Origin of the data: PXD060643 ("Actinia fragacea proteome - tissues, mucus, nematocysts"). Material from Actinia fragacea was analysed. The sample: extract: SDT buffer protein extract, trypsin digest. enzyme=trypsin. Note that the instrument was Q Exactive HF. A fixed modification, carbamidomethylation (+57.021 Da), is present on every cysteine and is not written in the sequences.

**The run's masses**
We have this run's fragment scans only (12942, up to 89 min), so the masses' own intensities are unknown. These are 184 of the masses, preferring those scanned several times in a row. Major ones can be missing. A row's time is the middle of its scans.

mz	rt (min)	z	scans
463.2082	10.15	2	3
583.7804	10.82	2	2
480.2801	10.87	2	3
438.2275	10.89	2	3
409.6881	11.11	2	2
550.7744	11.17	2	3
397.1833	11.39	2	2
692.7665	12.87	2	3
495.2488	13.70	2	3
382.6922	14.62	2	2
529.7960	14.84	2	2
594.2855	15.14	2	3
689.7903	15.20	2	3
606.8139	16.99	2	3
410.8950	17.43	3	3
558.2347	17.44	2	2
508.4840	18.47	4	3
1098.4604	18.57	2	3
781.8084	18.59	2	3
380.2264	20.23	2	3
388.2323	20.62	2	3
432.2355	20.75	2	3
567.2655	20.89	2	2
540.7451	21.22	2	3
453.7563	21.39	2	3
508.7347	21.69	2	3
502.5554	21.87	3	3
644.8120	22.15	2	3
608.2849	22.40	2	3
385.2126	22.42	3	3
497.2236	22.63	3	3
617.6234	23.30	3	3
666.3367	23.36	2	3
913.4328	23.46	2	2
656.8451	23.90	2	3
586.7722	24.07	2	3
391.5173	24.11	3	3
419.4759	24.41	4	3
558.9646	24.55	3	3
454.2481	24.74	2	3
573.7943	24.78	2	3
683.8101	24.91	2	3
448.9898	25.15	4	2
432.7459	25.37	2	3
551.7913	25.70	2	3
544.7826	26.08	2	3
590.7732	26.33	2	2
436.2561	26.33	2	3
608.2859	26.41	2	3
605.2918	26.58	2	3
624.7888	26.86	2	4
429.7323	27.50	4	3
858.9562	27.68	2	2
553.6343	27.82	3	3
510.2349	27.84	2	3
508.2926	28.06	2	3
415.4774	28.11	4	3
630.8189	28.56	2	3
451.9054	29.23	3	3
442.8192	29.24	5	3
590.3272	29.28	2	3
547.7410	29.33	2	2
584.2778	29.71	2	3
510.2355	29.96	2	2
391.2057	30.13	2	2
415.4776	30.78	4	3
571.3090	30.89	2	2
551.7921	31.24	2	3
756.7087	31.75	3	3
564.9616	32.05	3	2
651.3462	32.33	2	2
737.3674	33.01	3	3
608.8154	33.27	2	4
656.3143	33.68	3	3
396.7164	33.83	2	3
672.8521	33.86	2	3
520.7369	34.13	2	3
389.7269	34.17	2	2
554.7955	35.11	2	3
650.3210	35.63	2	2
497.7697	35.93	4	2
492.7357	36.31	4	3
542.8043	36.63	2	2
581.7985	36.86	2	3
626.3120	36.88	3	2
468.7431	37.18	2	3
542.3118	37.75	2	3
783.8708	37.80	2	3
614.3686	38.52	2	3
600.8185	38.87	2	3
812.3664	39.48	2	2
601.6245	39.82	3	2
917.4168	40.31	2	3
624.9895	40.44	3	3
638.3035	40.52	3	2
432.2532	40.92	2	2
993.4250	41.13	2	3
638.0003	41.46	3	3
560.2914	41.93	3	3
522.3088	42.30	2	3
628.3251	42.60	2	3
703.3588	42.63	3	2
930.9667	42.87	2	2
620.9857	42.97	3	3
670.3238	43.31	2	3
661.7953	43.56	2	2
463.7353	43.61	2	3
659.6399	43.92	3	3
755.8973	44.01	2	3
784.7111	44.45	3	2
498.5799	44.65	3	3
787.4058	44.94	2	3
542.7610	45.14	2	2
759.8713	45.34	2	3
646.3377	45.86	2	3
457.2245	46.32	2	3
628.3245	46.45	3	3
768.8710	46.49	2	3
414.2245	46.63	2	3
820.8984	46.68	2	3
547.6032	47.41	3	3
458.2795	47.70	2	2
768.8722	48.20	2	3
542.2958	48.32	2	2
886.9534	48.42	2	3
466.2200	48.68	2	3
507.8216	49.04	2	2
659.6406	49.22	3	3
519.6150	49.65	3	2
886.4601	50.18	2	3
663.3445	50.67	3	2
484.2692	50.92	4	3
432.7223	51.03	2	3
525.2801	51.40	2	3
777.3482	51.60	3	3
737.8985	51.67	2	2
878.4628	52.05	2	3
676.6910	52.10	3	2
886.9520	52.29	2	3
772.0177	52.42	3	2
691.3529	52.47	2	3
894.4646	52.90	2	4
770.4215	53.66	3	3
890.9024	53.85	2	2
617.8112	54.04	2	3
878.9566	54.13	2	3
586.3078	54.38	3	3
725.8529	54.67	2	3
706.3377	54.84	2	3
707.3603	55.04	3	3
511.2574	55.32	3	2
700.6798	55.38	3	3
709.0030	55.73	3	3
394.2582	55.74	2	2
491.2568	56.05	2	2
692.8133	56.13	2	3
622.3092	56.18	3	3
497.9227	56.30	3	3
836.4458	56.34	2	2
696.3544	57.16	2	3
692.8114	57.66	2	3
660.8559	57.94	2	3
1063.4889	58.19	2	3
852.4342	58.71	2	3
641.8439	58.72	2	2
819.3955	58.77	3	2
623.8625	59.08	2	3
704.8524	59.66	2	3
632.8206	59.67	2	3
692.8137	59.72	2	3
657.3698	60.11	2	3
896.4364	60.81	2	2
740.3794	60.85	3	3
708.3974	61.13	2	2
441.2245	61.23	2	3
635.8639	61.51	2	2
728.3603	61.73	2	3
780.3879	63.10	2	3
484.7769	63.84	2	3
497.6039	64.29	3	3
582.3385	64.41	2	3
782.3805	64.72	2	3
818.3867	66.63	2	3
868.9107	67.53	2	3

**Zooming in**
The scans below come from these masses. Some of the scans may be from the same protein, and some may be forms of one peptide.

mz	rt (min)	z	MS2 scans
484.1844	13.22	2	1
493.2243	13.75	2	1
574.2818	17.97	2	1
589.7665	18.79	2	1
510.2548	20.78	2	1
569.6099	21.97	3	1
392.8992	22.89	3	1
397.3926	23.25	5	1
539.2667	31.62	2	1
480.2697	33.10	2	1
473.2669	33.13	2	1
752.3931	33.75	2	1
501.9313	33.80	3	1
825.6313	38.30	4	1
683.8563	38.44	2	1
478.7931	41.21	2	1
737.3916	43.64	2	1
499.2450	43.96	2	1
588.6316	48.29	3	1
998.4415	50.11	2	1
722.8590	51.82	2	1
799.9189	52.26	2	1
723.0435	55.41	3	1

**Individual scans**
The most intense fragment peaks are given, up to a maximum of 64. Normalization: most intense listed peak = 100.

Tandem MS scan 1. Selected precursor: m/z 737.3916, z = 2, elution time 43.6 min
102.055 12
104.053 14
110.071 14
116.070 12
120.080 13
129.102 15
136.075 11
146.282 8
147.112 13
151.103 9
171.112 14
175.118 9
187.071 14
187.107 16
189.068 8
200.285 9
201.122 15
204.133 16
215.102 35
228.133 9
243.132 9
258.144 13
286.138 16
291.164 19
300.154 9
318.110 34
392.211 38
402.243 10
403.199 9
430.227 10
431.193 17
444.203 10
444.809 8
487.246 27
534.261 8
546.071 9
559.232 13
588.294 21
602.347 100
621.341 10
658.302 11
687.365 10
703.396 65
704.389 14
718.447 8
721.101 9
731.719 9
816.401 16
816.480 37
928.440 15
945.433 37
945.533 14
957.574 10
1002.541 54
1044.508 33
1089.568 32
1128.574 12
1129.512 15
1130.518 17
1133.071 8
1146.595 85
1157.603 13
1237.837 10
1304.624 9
Matched peaks: [(147.112, "y1+"), (204.133, "y2+"), (291.164, "y3+"), (392.211, "y4+"), (602.347, "y6+"), (703.396, "y7+"), (816.480, "y8+"), (1002.541, "y10+"), (1089.568, "y11+"), (1146.595, "y12+"), (215.102, "b2+"), (658.302, "b7+"), (129.102, "y1-H2O+"), (1128.574, "y12-H2O+"), (621.341, "y13-H2O++"), (187.107, "a2+"), (171.112, "int(IG)"), (187.071, "int(GE)"), (243.132, "int(EI)"), (258.144, "int(IGS)"), (286.138, "int(DIG)"), (300.154, "int(GEI)"), (102.055, "Imm-E")]
Peptide call: VDIGSGEITPITSGK [firm, 99%]

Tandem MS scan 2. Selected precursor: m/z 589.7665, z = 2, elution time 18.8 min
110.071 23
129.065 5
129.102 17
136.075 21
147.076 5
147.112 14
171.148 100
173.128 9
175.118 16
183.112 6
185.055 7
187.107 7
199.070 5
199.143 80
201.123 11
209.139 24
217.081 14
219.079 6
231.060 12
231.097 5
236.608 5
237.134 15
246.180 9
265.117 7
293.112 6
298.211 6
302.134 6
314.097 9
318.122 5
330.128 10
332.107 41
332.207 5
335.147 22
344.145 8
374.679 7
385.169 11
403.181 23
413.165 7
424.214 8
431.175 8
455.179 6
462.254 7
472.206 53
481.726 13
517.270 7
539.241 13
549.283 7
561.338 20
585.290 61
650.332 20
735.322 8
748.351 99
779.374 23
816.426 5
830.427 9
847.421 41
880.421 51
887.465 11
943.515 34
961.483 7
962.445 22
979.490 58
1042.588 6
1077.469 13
Matched peaks: [(175.118, "y1+"), (335.147, "y2+"), (472.206, "y3+"), (585.290, "y4+"), (748.351, "y5+"), (374.679, "y5++"), (847.421, "y6+"), (424.214, "y6++"), (962.445, "y7+"), (481.726, "y7++"), (1077.469, "y8+"), (539.241, "y8++"), (217.081, "b2+"), (332.107, "b3+"), (431.175, "b4+"), (318.122, "y2-NH3+"), (455.179, "y3-NH3+"), (199.070, "b2-H2O+"), (314.097, "b3-H2O+"), (413.165, "b4-H2O+"), (403.181, "a4+"), (231.060, "int(N[Deamidated]D)"), (330.128, "int(N[Deamidated]DV)"), (110.071, "Imm-H"), (136.075, "Imm-Y")]
Peptide call: TN[Deamidated]DVYLHCR [firm, 99%]

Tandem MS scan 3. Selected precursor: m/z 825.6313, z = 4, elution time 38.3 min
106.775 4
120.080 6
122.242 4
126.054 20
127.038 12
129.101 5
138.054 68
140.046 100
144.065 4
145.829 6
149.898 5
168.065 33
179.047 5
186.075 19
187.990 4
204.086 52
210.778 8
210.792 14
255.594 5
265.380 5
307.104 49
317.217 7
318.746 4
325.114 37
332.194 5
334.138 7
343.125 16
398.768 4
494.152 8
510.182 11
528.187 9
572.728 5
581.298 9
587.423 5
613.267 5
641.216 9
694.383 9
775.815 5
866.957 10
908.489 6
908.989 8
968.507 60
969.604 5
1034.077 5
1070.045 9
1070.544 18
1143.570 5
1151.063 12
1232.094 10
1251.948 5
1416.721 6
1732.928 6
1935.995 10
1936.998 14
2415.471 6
Matched peaks: none
Peptide call: unknown

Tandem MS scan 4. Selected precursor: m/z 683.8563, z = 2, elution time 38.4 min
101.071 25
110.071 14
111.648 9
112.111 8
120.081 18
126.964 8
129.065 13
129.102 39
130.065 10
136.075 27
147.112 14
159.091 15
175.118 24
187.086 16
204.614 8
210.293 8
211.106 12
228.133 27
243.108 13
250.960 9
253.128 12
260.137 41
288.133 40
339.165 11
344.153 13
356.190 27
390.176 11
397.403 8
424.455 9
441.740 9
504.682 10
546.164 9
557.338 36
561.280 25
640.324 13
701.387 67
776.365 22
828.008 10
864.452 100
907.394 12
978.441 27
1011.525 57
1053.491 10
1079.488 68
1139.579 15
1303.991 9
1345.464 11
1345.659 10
Matched peaks: [(175.118, "y1+"), (557.338, "y5+"), (701.387, "y7+"), (864.452, "y8+"), (1011.525, "y9+"), (1139.579, "y10+"), (228.133, "b2+"), (356.190, "b3+"), (211.106, "b2-NH3+"), (339.165, "b3-NH3+"), (243.108, "int(NQ)"), (390.176, "int(NQF)"), (101.071, "Imm-Q"), (120.081, "Imm-F"), (136.075, "Imm-Y")]
Peptide call: INQFYGSPTAIR [firm, 99%]

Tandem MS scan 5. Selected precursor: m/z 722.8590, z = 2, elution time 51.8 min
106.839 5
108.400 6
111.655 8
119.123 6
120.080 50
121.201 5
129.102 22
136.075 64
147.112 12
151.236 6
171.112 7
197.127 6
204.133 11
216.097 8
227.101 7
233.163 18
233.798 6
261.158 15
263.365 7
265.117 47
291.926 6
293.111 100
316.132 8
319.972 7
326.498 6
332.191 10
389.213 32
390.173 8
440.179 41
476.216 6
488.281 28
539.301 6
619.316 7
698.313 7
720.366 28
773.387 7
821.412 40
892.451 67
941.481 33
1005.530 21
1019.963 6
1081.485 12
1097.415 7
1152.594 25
Matched peaks: [(147.112, "y1+"), (204.133, "y2+"), (332.191, "y3+"), (389.213, "y4+"), (488.281, "y5+"), (619.316, "y6+"), (720.366, "y7+"), (821.412, "y8+"), (892.451, "y9+"), (1005.530, "y10+"), (1152.594, "y11+"), (293.111, "b2+"), (440.179, "b3+"), (129.102, "y1-H2O+"), (265.117, "a2+"), (233.163, "int(FL-CO)"), (261.158, "int(FL)"), (120.080, "Imm-F"), (136.075, "Imm-Y")]
Peptide call: YEFLATTMVGQGK [firm, 99%]

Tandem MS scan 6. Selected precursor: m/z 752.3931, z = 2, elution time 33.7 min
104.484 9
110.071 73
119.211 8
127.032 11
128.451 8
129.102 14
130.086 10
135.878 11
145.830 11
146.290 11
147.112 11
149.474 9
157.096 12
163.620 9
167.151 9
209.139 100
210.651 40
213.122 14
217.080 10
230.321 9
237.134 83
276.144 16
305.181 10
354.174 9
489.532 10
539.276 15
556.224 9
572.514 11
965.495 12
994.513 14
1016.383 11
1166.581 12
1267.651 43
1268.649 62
Matched peaks: [(147.112, "y1+"), (305.181, "y3+"), (539.276, "y5+"), (994.513, "y9+"), (1166.581, "y11+"), (1267.651, "y12+"), (237.134, "b2+"), (965.495, "b9+"), (129.102, "y1-H2O+"), (130.086, "y1-NH3+"), (209.139, "a2+"), (110.071, "Imm-H"), (1268.649, "y12+ M+1")]
Peptide call: HVTTAEVLNYASAK [good, 90%]

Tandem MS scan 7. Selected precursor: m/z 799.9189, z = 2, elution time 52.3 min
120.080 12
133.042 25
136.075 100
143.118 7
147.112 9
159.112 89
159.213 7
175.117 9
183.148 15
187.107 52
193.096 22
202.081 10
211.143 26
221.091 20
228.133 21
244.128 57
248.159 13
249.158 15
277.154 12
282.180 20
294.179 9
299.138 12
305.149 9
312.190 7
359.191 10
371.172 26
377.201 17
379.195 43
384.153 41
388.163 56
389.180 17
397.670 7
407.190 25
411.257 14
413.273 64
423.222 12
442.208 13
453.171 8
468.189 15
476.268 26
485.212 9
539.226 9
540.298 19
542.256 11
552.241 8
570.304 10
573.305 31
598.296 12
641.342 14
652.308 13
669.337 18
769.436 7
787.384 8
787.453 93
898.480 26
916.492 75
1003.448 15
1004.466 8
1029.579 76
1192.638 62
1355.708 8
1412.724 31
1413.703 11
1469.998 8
Matched peaks: [(147.112, "y1+"), (248.159, "y2+"), (377.201, "y3+"), (476.268, "y4+"), (787.453, "y7+"), (916.492, "y8+"), (1029.579, "y9+"), (1192.638, "y10+"), (1355.708, "y11+"), (1412.724, "y12+"), (187.107, "b2+"), (244.128, "b3+"), (407.190, "b4+"), (359.191, "y3-H2O+"), (769.436, "y7-H2O+"), (898.480, "y8-H2O+"), (389.180, "b4-H2O+"), (552.241, "b5-H2O+"), (159.112, "a2+"), (379.195, "a4+"), (193.096, "int(GY-CO)"), (221.091, "int(GY)"), (249.158, "int(YI-CO)"), (277.154, "int(YI)"), (294.179, "int(PTI-H2O)"), (312.190, "int(PTI)"), (384.153, "int(GYY)"), (411.257, "int(PTIV)"), (540.298, "int(PTIVE)"), (136.075, "Imm-Y")]
Peptide call: SVGYYIEPTIVETK [firm, 99%]

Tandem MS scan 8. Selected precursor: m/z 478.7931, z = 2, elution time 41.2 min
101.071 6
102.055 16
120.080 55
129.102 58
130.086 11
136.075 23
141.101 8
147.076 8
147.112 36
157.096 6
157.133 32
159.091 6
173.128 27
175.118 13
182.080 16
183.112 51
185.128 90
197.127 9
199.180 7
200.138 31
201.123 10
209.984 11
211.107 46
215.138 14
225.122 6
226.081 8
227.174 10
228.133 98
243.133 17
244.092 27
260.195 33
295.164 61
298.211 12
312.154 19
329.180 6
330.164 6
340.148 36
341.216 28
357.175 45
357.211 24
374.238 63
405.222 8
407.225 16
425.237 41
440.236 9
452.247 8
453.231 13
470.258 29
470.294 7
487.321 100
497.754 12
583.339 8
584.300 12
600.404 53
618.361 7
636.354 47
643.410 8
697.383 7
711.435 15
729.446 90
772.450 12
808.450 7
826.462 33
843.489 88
Matched peaks: [(147.112, "y1+"), (260.195, "y2+"), (374.238, "y3+"), (487.321, "y4+"), (600.404, "y5+"), (729.446, "y6+"), (843.489, "y7+"), (228.133, "b2+"), (357.175, "b3+"), (470.258, "b4+"), (583.339, "b5+"), (697.383, "b6+"), (129.102, "y1-H2O+"), (130.086, "y1-NH3+"), (357.211, "y3-NH3+"), (470.294, "y4-NH3+"), (711.435, "y6-H2O+"), (826.462, "y7-NH3+"), (211.107, "b2-NH3+"), (340.148, "b3-NH3+"), (452.247, "b4-H2O+"), (453.231, "b4-NH3+"), (200.138, "a2+"), (329.180, "a3+"), (199.180, "int(LL-CO)"), (215.138, "int(EL-CO)"), (225.122, "int(EL-H2O)"), (226.081, "int(NE-H2O)"), (227.174, "int(LL)"), (243.133, "int(EL)"), (244.092, "int(NE)"), (341.216, "int(LLN)"), (102.055, "Imm-E")]
Peptide call: LNELLNIK [firm, 99%]

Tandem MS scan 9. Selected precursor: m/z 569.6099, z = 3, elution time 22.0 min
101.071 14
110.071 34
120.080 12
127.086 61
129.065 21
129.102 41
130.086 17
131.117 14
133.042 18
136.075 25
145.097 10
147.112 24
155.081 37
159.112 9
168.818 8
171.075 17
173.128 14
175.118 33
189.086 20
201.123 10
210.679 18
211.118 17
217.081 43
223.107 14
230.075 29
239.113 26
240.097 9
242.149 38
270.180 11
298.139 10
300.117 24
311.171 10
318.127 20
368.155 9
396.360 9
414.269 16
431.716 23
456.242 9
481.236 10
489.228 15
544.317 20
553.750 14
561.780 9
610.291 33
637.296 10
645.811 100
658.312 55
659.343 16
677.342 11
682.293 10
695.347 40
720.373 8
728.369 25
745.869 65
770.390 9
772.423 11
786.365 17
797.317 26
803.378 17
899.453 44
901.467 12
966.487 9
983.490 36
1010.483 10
Matched peaks: [(175.118, "y1+"), (431.716, "y7++"), (489.228, "y8++"), (553.750, "y9++"), (610.291, "y10++"), (645.811, "y11++"), (695.347, "y12++"), (745.869, "y13++"), (803.378, "y14++"), (217.081, "b2+"), (318.127, "b3+"), (637.296, "y11-NH3++"), (300.117, "b3-H2O+"), (189.086, "a2+"), (133.042, "Imm-C(cam)")]
Peptide call: TDTVALEDRNCGVTR [firm, 99%]

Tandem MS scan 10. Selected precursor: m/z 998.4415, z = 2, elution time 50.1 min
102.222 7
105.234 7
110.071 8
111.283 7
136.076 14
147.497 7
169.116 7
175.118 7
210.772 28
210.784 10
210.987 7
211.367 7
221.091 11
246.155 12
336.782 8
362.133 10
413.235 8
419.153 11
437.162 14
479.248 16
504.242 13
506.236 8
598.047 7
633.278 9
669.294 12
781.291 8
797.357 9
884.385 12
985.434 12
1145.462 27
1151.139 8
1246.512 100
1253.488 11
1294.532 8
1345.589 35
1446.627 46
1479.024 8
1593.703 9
Matched peaks: [(175.118, "y1+"), (246.155, "y2+"), (506.236, "y4+"), (669.294, "y5+"), (797.357, "y6+"), (884.385, "y7+"), (985.434, "y8+"), (1145.462, "y9+"), (1246.512, "y10+"), (1345.589, "y11+"), (1446.627, "y12+"), (437.162, "b4+"), (362.133, "b3-H2O+"), (419.153, "b4-H2O+"), (633.278, "b6-H2O+"), (221.091, "int(YG)"), (136.076, "Imm-Y")]
Peptide call: ESYGLTVTCTSQYMEAR [firm, 99%]

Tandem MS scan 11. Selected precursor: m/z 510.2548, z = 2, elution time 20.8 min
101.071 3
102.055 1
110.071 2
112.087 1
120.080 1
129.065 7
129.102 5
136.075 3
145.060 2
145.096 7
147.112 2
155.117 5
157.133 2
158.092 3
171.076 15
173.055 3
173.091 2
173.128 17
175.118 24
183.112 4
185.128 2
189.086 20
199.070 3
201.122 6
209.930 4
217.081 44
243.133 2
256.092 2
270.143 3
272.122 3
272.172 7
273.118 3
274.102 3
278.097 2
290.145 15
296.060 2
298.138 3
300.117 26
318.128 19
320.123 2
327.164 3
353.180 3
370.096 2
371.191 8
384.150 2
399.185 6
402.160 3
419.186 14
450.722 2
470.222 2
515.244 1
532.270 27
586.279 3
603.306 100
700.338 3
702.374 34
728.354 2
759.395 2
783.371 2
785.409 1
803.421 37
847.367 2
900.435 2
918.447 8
Against scan 9, this peptide measures about 687.31 Da lighter. Shared peaks include that scan's b2+, b3+ and y1+.
Matched peaks: [(175.118, "y1+"), (290.145, "y2+"), (419.186, "y3+"), (532.270, "y4+"), (603.306, "y5+"), (702.374, "y6+"), (803.421, "y7+"), (918.447, "y8+"), (217.081, "b2+"), (318.128, "b3+"), (158.092, "y1-NH3+"), (273.118, "y2-NH3+"), (402.160, "y3-NH3+"), (515.244, "y4-NH3+"), (586.279, "y5-NH3+"), (785.409, "y7-H2O+"), (900.435, "y8-H2O+"), (450.722, "y8-H2O++"), (199.070, "b2-H2O+"), (300.117, "b3-H2O+"), (399.185, "b4-H2O+"), (470.222, "b5-H2O+"), (189.086, "a2+"), (157.133, "int(AL-CO)"), (173.128, "int(TV-CO)"), (183.112, "int(TV-H2O)"), (185.128, "int(AL)"), (201.122, "int(TV)"), (243.133, "int(LE)"), (102.055, "Imm-E"), (112.087, "Imm-R-NH3")]
Peptide call: TDTVALEDR [firm, 99%]

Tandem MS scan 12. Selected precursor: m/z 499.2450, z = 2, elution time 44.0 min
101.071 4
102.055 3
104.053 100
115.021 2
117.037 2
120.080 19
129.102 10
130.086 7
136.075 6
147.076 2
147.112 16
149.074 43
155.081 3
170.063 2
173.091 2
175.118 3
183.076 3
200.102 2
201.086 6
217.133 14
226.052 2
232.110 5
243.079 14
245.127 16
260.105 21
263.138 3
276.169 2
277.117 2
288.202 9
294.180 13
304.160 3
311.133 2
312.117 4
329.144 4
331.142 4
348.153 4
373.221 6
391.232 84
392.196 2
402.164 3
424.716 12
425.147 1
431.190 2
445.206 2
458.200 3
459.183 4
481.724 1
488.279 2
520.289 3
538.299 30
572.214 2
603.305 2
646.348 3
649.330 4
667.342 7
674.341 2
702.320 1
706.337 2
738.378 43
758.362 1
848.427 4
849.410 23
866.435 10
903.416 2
Matched peaks: [(147.112, "y1+"), (294.180, "y2+"), (391.232, "y3+"), (538.299, "y4+"), (667.342, "y5+"), (738.378, "y6+"), (866.435, "y7+"), (260.105, "b2+"), (331.142, "b3+"), (129.102, "y1-H2O+"), (130.086, "y1-NH3+"), (276.169, "y2-H2O+"), (373.221, "y3-H2O+"), (520.289, "y4-H2O+"), (649.330, "y5-H2O+"), (848.427, "y7-H2O+"), (849.410, "y7-NH3+"), (424.716, "y7-H2O++"), (243.079, "b2-NH3+"), (232.110, "a2+"), (173.091, "int(AE-CO)"), (183.076, "int(AE-H2O)"), (200.102, "int(QA)"), (201.086, "int(AE)"), (217.133, "int(FP-CO)"), (245.127, "int(FP)"), (277.117, "int(EF)"), (311.133, "int(QAE-H2O)"), (329.144, "int(QAE)"), (348.153, "int(AEF)"), (392.196, "int(FPF)"), (445.206, "int(AEFP)"), (101.071, "Imm-Q"), (102.055, "Imm-E"), (104.053, "Imm-M"), (120.080, "Imm-F")]
Peptide call: MQAEFPFK [firm, 99%]

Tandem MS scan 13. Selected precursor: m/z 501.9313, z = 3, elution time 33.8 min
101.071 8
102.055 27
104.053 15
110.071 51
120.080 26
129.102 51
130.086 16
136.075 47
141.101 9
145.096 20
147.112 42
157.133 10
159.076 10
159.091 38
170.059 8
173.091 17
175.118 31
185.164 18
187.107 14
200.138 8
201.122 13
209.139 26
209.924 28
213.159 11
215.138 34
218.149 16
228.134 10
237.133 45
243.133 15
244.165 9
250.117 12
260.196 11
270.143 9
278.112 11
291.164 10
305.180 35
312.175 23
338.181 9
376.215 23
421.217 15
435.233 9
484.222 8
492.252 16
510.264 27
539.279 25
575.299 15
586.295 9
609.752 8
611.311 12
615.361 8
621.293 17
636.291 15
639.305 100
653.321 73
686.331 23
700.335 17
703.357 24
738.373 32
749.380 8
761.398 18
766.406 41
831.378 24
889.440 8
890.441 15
The same neutral mass as scan 6, at another charge and at about the same time. The peaks in common include scan 6's b2+, y1+, y3+ and y5+.
Matched peaks: [(147.112, "y1+"), (218.149, "y2+"), (305.180, "y3+"), (376.215, "y4+"), (539.279, "y5+"), (270.143, "y5++"), (653.321, "y6+"), (766.406, "y7+"), (237.133, "b2+"), (338.181, "b3+"), (510.264, "b5+"), (639.305, "b6+"), (738.373, "b7+"), (129.102, "y1-H2O+"), (130.086, "y1-NH3+"), (200.138, "y2-H2O+"), (201.122, "y2-NH3+"), (636.291, "y6-NH3+"), (749.380, "y7-NH3+"), (421.217, "b4-H2O+"), (492.252, "b5-H2O+"), (621.293, "b6-H2O+"), (209.139, "a2+"), (611.311, "a6+"), (145.096, "int(TA-CO)"), (159.076, "int(AS)"), (173.091, "int(TA)"), (185.164, "int(VL-CO)"), (213.159, "int(VL)"), (228.134, "int(LN)"), (250.117, "int(NY-CO)"), (278.112, "int(NY)"), (102.055, "Imm-E"), (110.071, "Imm-H"), (136.075, "Imm-Y")]
Peptide call: HVTTAEVLNYASAK [firm, 99%]

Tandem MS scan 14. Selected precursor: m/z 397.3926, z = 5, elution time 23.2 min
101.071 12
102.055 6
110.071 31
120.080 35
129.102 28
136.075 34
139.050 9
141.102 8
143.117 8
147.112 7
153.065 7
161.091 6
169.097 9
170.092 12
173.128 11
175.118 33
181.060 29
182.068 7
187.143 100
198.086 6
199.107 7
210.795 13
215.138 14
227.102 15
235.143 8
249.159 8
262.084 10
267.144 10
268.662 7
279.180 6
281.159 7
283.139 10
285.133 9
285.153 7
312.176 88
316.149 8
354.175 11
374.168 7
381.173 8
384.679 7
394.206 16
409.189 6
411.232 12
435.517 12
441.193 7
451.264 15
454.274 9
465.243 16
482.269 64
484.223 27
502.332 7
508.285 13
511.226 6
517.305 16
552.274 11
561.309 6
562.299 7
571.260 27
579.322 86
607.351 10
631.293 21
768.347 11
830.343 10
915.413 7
Matched peaks: none
Peptide call: none found

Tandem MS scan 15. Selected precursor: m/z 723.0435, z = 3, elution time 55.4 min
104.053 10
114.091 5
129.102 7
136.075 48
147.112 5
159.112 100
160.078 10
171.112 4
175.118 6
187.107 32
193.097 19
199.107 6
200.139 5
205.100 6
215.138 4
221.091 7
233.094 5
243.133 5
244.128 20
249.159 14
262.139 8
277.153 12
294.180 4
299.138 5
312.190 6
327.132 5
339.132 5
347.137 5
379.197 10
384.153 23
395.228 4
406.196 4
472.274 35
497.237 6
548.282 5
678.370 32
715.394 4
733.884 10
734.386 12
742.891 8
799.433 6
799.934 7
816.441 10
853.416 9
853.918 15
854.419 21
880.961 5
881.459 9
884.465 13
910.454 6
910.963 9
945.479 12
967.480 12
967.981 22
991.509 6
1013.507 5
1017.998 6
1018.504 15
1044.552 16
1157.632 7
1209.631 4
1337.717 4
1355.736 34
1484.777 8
Against scan 7, this peptide measures about 568.29 Da heavier. Recurring here: scan 7's b2+, b3+ and y1+. Shifted by that mass: that scan's y2+ to 816.441 (y7+ here), y3+ to 945.479 (y8+ here), y4+ to 1044.552 (y9+ here), y7+ to 1355.736 (y12+ here), y8+ to 1484.777 (y13+ here).
Matched peaks: [(147.112, "y1+"), (262.139, "y2+"), (472.274, "y4+"), (715.394, "y6+"), (816.441, "y7+"), (945.479, "y8+"), (1044.552, "y9+"), (1157.632, "y10+"), (1355.736, "y12+"), (678.370, "y12++"), (1484.777, "y13+"), (742.891, "y13++"), (799.433, "y14++"), (880.961, "y15++"), (187.107, "b2+"), (244.128, "b3+"), (129.102, "y1-H2O+"), (1337.717, "y12-H2O+"), (733.884, "y13-H2O++"), (159.112, "a2+"), (171.112, "int(PT-CO)"), (193.097, "int(GY-CO)"), (199.107, "int(PT)"), (215.138, "int(TI)"), (221.091, "int(GY)"), (243.133, "int(IE)"), (249.159, "int(YI-CO)"), (277.153, "int(YI)"), (294.180, "int(PTI-H2O)"), (299.138, "int(YY-CO)"), (312.190, "int(PTI)"), (327.132, "int(YY)"), (384.153, "int(GYY)"), (406.196, "int(YIE)"), (497.237, "int(GYYI)"), (136.075, "Imm-Y"), (734.386, "y13-H2O++ M+1"), (799.934, "y14++ M+1"), (881.459, "y15++ M+1")]
Peptide call: SVGYYIEPTIVETKDPLDK [firm, 99%]

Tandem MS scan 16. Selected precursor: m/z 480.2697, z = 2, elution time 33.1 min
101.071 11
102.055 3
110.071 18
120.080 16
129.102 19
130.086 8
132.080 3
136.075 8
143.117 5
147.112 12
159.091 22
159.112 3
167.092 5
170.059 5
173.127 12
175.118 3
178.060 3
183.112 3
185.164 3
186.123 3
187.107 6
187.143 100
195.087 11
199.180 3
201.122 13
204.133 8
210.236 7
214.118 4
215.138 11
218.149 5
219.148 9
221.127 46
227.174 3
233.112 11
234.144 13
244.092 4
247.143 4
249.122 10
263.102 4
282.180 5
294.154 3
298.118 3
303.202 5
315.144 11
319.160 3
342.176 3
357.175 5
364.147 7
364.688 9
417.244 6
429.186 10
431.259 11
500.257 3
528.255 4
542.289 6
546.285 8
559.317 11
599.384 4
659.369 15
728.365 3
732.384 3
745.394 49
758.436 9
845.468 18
Matched peaks: [(147.112, "y1+"), (218.149, "y2+"), (431.259, "y4+"), (559.317, "y5+"), (745.394, "y6+"), (215.138, "b2+"), (129.102, "y1-H2O+"), (130.086, "y1-NH3+"), (201.122, "y2-NH3+"), (542.289, "y5-NH3+"), (728.365, "y6-NH3+"), (364.688, "y6-NH3++"), (187.143, "a2+"), (186.123, "int(NV-CO)"), (214.118, "int(NV)"), (315.144, "int(WQ)"), (342.176, "int(QNV)"), (429.186, "int(WQN)"), (528.255, "int(WQNV)"), (101.071, "Imm-Q"), (159.091, "Imm-W")]
Peptide call: TIWQNVAK [firm, 99%]

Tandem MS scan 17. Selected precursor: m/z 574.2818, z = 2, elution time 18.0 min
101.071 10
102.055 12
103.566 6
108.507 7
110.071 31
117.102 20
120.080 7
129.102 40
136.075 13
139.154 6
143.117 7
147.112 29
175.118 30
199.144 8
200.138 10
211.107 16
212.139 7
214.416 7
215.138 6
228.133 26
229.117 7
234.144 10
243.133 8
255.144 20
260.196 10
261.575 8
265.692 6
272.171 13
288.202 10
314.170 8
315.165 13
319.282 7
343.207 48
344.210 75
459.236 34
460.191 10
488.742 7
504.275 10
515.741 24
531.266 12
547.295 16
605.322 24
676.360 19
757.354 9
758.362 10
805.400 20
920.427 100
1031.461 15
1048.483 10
Matched peaks: [(175.118, "y1+"), (288.202, "y2+"), (504.275, "y4+"), (605.322, "y5+"), (676.360, "y6+"), (805.400, "y7+"), (920.427, "y8+"), (1048.483, "y9+"), (228.133, "b2+"), (1031.461, "y9-NH3+"), (515.741, "y9-H2O++"), (211.107, "b2-NH3+"), (200.138, "a2+"), (315.165, "a3+"), (101.071, "Imm-Q"), (102.055, "Imm-E")]
Peptide call: VQDEATSELR [firm, 99%]

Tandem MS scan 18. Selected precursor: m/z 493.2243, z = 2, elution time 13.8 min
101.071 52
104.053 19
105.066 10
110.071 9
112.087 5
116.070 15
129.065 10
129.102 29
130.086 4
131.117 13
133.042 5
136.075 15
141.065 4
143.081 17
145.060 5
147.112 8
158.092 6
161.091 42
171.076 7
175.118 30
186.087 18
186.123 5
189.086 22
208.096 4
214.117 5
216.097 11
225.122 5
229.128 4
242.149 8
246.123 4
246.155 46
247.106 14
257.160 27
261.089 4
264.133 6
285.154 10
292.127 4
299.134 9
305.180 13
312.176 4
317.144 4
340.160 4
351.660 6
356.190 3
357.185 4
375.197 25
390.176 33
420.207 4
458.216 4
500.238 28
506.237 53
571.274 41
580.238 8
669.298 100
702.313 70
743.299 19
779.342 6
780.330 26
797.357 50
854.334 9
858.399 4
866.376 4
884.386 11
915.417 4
Compared with scan 10, the neutral mass is about 1010.43 Da lighter. The peaks in common include scan 10's y1+, y2+, y4+, y5+, y6+ and y7+.
Matched peaks: [(175.118, "y1+"), (246.155, "y2+"), (375.197, "y3+"), (506.237, "y4+"), (669.298, "y5+"), (797.357, "y6+"), (884.386, "y7+"), (189.086, "b2+"), (317.144, "b3+"), (158.092, "y1-NH3+"), (229.128, "y2-NH3+"), (357.185, "y3-H2O+"), (779.342, "y6-H2O+"), (780.330, "y6-NH3+"), (390.176, "y6-H2O++"), (866.376, "y7-H2O+"), (171.076, "b2-H2O+"), (299.134, "b3-H2O+"), (161.091, "a2+"), (216.097, "int(SQ)"), (261.089, "int(ME)"), (264.133, "int(QY-CO)"), (292.127, "int(QY)"), (101.071, "Imm-Q"), (104.053, "Imm-M"), (112.087, "Imm-R-NH3"), (136.075, "Imm-Y")]
Peptide call: TSQYMEAR [firm, 99%]

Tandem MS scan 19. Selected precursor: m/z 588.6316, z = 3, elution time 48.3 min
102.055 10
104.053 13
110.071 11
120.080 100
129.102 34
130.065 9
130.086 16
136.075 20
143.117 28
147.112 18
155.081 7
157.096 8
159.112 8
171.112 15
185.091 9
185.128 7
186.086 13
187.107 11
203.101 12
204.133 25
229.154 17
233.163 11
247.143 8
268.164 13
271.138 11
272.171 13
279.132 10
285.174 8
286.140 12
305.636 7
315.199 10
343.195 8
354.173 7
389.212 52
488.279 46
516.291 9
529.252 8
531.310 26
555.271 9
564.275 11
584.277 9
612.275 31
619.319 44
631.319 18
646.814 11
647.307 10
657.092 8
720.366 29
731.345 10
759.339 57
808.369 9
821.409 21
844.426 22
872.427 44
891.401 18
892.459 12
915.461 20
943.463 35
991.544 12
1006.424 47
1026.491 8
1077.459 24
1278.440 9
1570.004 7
Against scan 5, this peptide measures about 319.17 Da heavier. The peaks in common include scan 5's y1+, y2+, y4+, y5+, y6+, y7+, y8+ and y9+. Shifted by that mass: scan 5's b2+ to 612.275 (b4+ here), b3+ to 759.339 (b5+ here).
Matched peaks: [(147.112, "y1+"), (204.133, "y2+"), (389.212, "y4+"), (488.279, "y5+"), (619.319, "y6+"), (720.366, "y7+"), (821.409, "y8+"), (892.459, "y9+"), (612.275, "b4+"), (759.339, "b5+"), (872.427, "b6+"), (943.463, "b7+"), (129.102, "y1-H2O+"), (130.086, "y1-NH3+"), (187.107, "y2-NH3+"), (1026.491, "b8-H2O+"), (564.275, "b9-H2O++"), (584.277, "a4+"), (731.345, "a5+"), (844.426, "a6+"), (915.461, "a7+"), (157.096, "int(VG)"), (185.091, "int(TT-H2O)"), (185.128, "int(LA)"), (186.086, "int(GQ)"), (203.101, "int(TT)"), (102.055, "Imm-E"), (104.053, "Imm-M"), (120.080, "Imm-F"), (136.075, "Imm-Y")]
Peptide call: YRYEFLATTMVGQGK [firm, 99%]

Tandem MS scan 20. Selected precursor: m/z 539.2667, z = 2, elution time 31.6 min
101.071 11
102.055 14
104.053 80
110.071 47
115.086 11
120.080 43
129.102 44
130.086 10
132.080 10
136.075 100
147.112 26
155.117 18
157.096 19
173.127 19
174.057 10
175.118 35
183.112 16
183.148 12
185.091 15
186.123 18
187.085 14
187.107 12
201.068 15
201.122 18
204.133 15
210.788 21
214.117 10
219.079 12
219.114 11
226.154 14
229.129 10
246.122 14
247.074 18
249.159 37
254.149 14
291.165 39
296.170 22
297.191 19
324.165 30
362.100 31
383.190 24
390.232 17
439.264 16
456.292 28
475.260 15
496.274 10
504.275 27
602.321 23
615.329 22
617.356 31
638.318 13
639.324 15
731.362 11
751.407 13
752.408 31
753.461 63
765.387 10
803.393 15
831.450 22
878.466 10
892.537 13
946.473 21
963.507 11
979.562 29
Matched peaks: [(147.112, "y1+"), (204.133, "y2+"), (291.165, "y3+"), (390.232, "y4+"), (504.275, "y5+"), (617.356, "y6+"), (831.450, "y8+"), (946.473, "y9+"), (247.074, "b2+"), (362.100, "b3+"), (129.102, "y1-H2O+"), (130.086, "y1-NH3+"), (186.123, "y2-H2O+"), (187.107, "y2-NH3+"), (219.079, "a2+"), (104.053, "Imm-M")]
Peptide call: MDDVINVSGK [firm, 99%]

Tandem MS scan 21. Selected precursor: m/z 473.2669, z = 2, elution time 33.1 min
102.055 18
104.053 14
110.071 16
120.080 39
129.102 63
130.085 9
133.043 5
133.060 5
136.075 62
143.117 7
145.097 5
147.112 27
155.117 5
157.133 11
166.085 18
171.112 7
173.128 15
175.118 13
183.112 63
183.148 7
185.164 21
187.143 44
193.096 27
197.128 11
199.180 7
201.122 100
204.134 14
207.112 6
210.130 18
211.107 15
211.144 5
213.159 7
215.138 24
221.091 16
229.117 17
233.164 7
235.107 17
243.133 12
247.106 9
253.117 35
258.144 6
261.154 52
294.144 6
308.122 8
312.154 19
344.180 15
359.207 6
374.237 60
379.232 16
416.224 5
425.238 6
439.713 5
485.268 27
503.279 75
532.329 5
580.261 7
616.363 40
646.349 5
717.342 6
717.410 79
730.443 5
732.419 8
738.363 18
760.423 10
Matched peaks: [(147.112, "y1+"), (204.134, "y2+"), (261.154, "y3+"), (374.237, "y4+"), (503.279, "y5+"), (616.363, "y6+"), (717.410, "y7+"), (359.207, "y7++"), (229.117, "b2+"), (129.102, "y1-H2O+"), (130.085, "y1-NH3+"), (485.268, "y5-H2O+"), (211.107, "b2-H2O+"), (312.154, "b3-H2O+"), (425.238, "b4-H2O+"), (102.055, "a1+"), (201.122, "a2+"), (143.117, "int(LG-CO)"), (171.112, "int(LG)"), (187.143, "int(TL-CO)"), (197.128, "int(TL-H2O)"), (215.138, "int(TL)"), (243.133, "int(LE)"), (344.180, "int(TLE)")]
Peptide call: EVTLELGGK [firm, 99%]

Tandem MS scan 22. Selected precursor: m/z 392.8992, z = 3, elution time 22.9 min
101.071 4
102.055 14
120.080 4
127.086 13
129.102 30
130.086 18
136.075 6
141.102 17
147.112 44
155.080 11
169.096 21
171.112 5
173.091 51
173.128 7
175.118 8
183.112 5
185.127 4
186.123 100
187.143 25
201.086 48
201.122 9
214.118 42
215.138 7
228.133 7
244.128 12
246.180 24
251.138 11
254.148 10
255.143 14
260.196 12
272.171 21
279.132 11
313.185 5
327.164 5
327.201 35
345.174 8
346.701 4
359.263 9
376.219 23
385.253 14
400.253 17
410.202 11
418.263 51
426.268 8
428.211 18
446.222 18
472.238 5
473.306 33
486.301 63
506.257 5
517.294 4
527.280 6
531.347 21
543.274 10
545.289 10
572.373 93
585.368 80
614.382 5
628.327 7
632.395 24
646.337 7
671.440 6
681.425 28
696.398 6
Matched peaks: [(147.112, "y1+"), (260.196, "y2+"), (418.263, "y4+"), (531.347, "y5+"), (632.395, "y6+"), (244.128, "b2+"), (345.174, "b3+"), (173.091, "b3++"), (446.222, "b4+"), (545.289, "b5+"), (646.337, "b6+"), (129.102, "y1-H2O+"), (130.086, "y1-NH3+"), (400.253, "y4-H2O+"), (201.122, "y4-NH3++"), (614.382, "y6-H2O+"), (327.164, "b3-H2O+"), (428.211, "b4-H2O+"), (527.280, "b5-H2O+"), (628.327, "b6-H2O+"), (517.294, "a5+")]
Peptide call: KDTTVTIGTLK [firm, 99%]

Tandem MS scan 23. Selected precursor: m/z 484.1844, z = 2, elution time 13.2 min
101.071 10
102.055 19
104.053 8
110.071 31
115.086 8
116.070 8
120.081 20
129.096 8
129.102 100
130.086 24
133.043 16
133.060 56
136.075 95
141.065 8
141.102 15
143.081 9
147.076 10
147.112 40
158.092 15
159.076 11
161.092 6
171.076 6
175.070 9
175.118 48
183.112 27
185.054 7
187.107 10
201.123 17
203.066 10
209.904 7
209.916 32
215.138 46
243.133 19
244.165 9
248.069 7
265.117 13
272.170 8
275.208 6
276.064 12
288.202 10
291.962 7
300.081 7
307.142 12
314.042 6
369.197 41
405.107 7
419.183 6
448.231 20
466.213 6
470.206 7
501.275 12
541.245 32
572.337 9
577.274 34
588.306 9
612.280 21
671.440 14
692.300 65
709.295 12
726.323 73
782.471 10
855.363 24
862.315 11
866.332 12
Matched peaks: [(175.118, "y1+"), (288.202, "y2+"), (448.231, "y3+"), (577.274, "y4+"), (692.300, "y5+"), (276.064, "b2+"), (158.092, "y1-NH3+"), (248.069, "a2+"), (102.055, "Imm-E"), (133.043, "Imm-C(cam)")]
Peptide call: DCDECIR [firm, 98%]

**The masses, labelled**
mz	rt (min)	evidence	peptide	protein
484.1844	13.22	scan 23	DCDECIR	Stress-induced-phosphoprotein 1 (A0A6P8I070)
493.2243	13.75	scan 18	TSQYMEAR	ZP domain-containing protein-like (A0A6P8H8V9)
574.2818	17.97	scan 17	VQDEATSELR	Shootin-1-like isoform X1 (A0A6P8J4T2)
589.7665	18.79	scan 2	TN[Deamidated]DVYLHCR	ZP domain-containing protein-like (A0A6P8H8V9)
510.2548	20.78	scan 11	TDTVALEDR	ZP domain-containing protein-like (A0A6P8H8V9)
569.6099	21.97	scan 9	TDTVALEDRNCGVTR	ZP domain-containing protein-like (A0A6P8H8V9)
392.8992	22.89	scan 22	KDTTVTIGTLK	Melanotransferrin-like (A0A6P8IS45)
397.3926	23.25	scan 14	unknown	-
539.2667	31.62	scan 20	MDDVINVSGK	Acetyl-coenzyme A synthetase (A0A6P8H1G6)
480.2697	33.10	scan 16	TIWQNVAK	Multifunctional fusion protein (A0A6P8HW32)
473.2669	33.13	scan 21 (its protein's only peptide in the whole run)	EVTLELGGK	4-trimethylaminobutyraldehyde dehydrogenase-like (A0A6P8IE98) (rests on one peptide)
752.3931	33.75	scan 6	HVTTAEVLNYASAK	Melanotransferrin-like (A0A6P8IS45)
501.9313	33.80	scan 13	HVTTAEVLNYASAK	Melanotransferrin-like (A0A6P8IS45)
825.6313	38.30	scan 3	unknown	-
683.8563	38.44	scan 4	INQFYGSPTAIR	Acetyl-coenzyme A synthetase (A0A6P8H1G6)
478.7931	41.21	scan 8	LNELLNIK	ZP domain-containing protein-like (A0A6P8H8V9)
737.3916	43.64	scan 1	VDIGSGEITPITSGK	Prolyl endopeptidase FAP-like isoform X1 (A0A6P8HFE3)
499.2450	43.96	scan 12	MQAEFPFK	ZP domain-containing protein-like (A0A6P8H8V9)
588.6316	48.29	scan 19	YRYEFLATTMVGQGK	Multifunctional fusion protein (A0A6P8HW32)
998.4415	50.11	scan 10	ESYGLTVTCTSQYMEAR	ZP domain-containing protein-like (A0A6P8H8V9)
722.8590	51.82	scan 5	YEFLATTMVGQGK	Multifunctional fusion protein (A0A6P8HW32)
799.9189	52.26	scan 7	SVGYYIEPTIVETK	Multifunctional fusion protein (A0A6P8HW32)
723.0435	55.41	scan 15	SVGYYIEPTIVETKDPLDK	Multifunctional fusion protein (A0A6P8HW32)

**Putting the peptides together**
- Scans 2, 8, 9, 10, 11, 12 and 18: 7 peptides of ZP domain-containing protein-like (LOC116286477, A0A6P8H8V9, Actinia tenebrosa). These scans cover residues 45-61, 72-86, 135-142, 198-205 and 275-283 of its 392 residues.
- Scans 4 and 20: 2 peptides of Acetyl-coenzyme A synthetase (LOC116287700, A0A6P8H1G6, Actinia tenebrosa). These scans cover residues 366-377 and 534-543 of its 677 residues.
- Scans 5, 7, 15, 16 and 19: 5 peptides of Multifunctional fusion protein (LOC116293545, A0A6P8HW32, Actinia tenebrosa). These scans cover residues 129-143, 284-291 and 415-433 of its 554 residues.
- Scans 6, 13 and 22: 2 peptides of Melanotransferrin-like (LOC116303713, A0A6P8IS45, Actinia tenebrosa). These scans cover residues 120-130 and 232-245 of its 395 residues.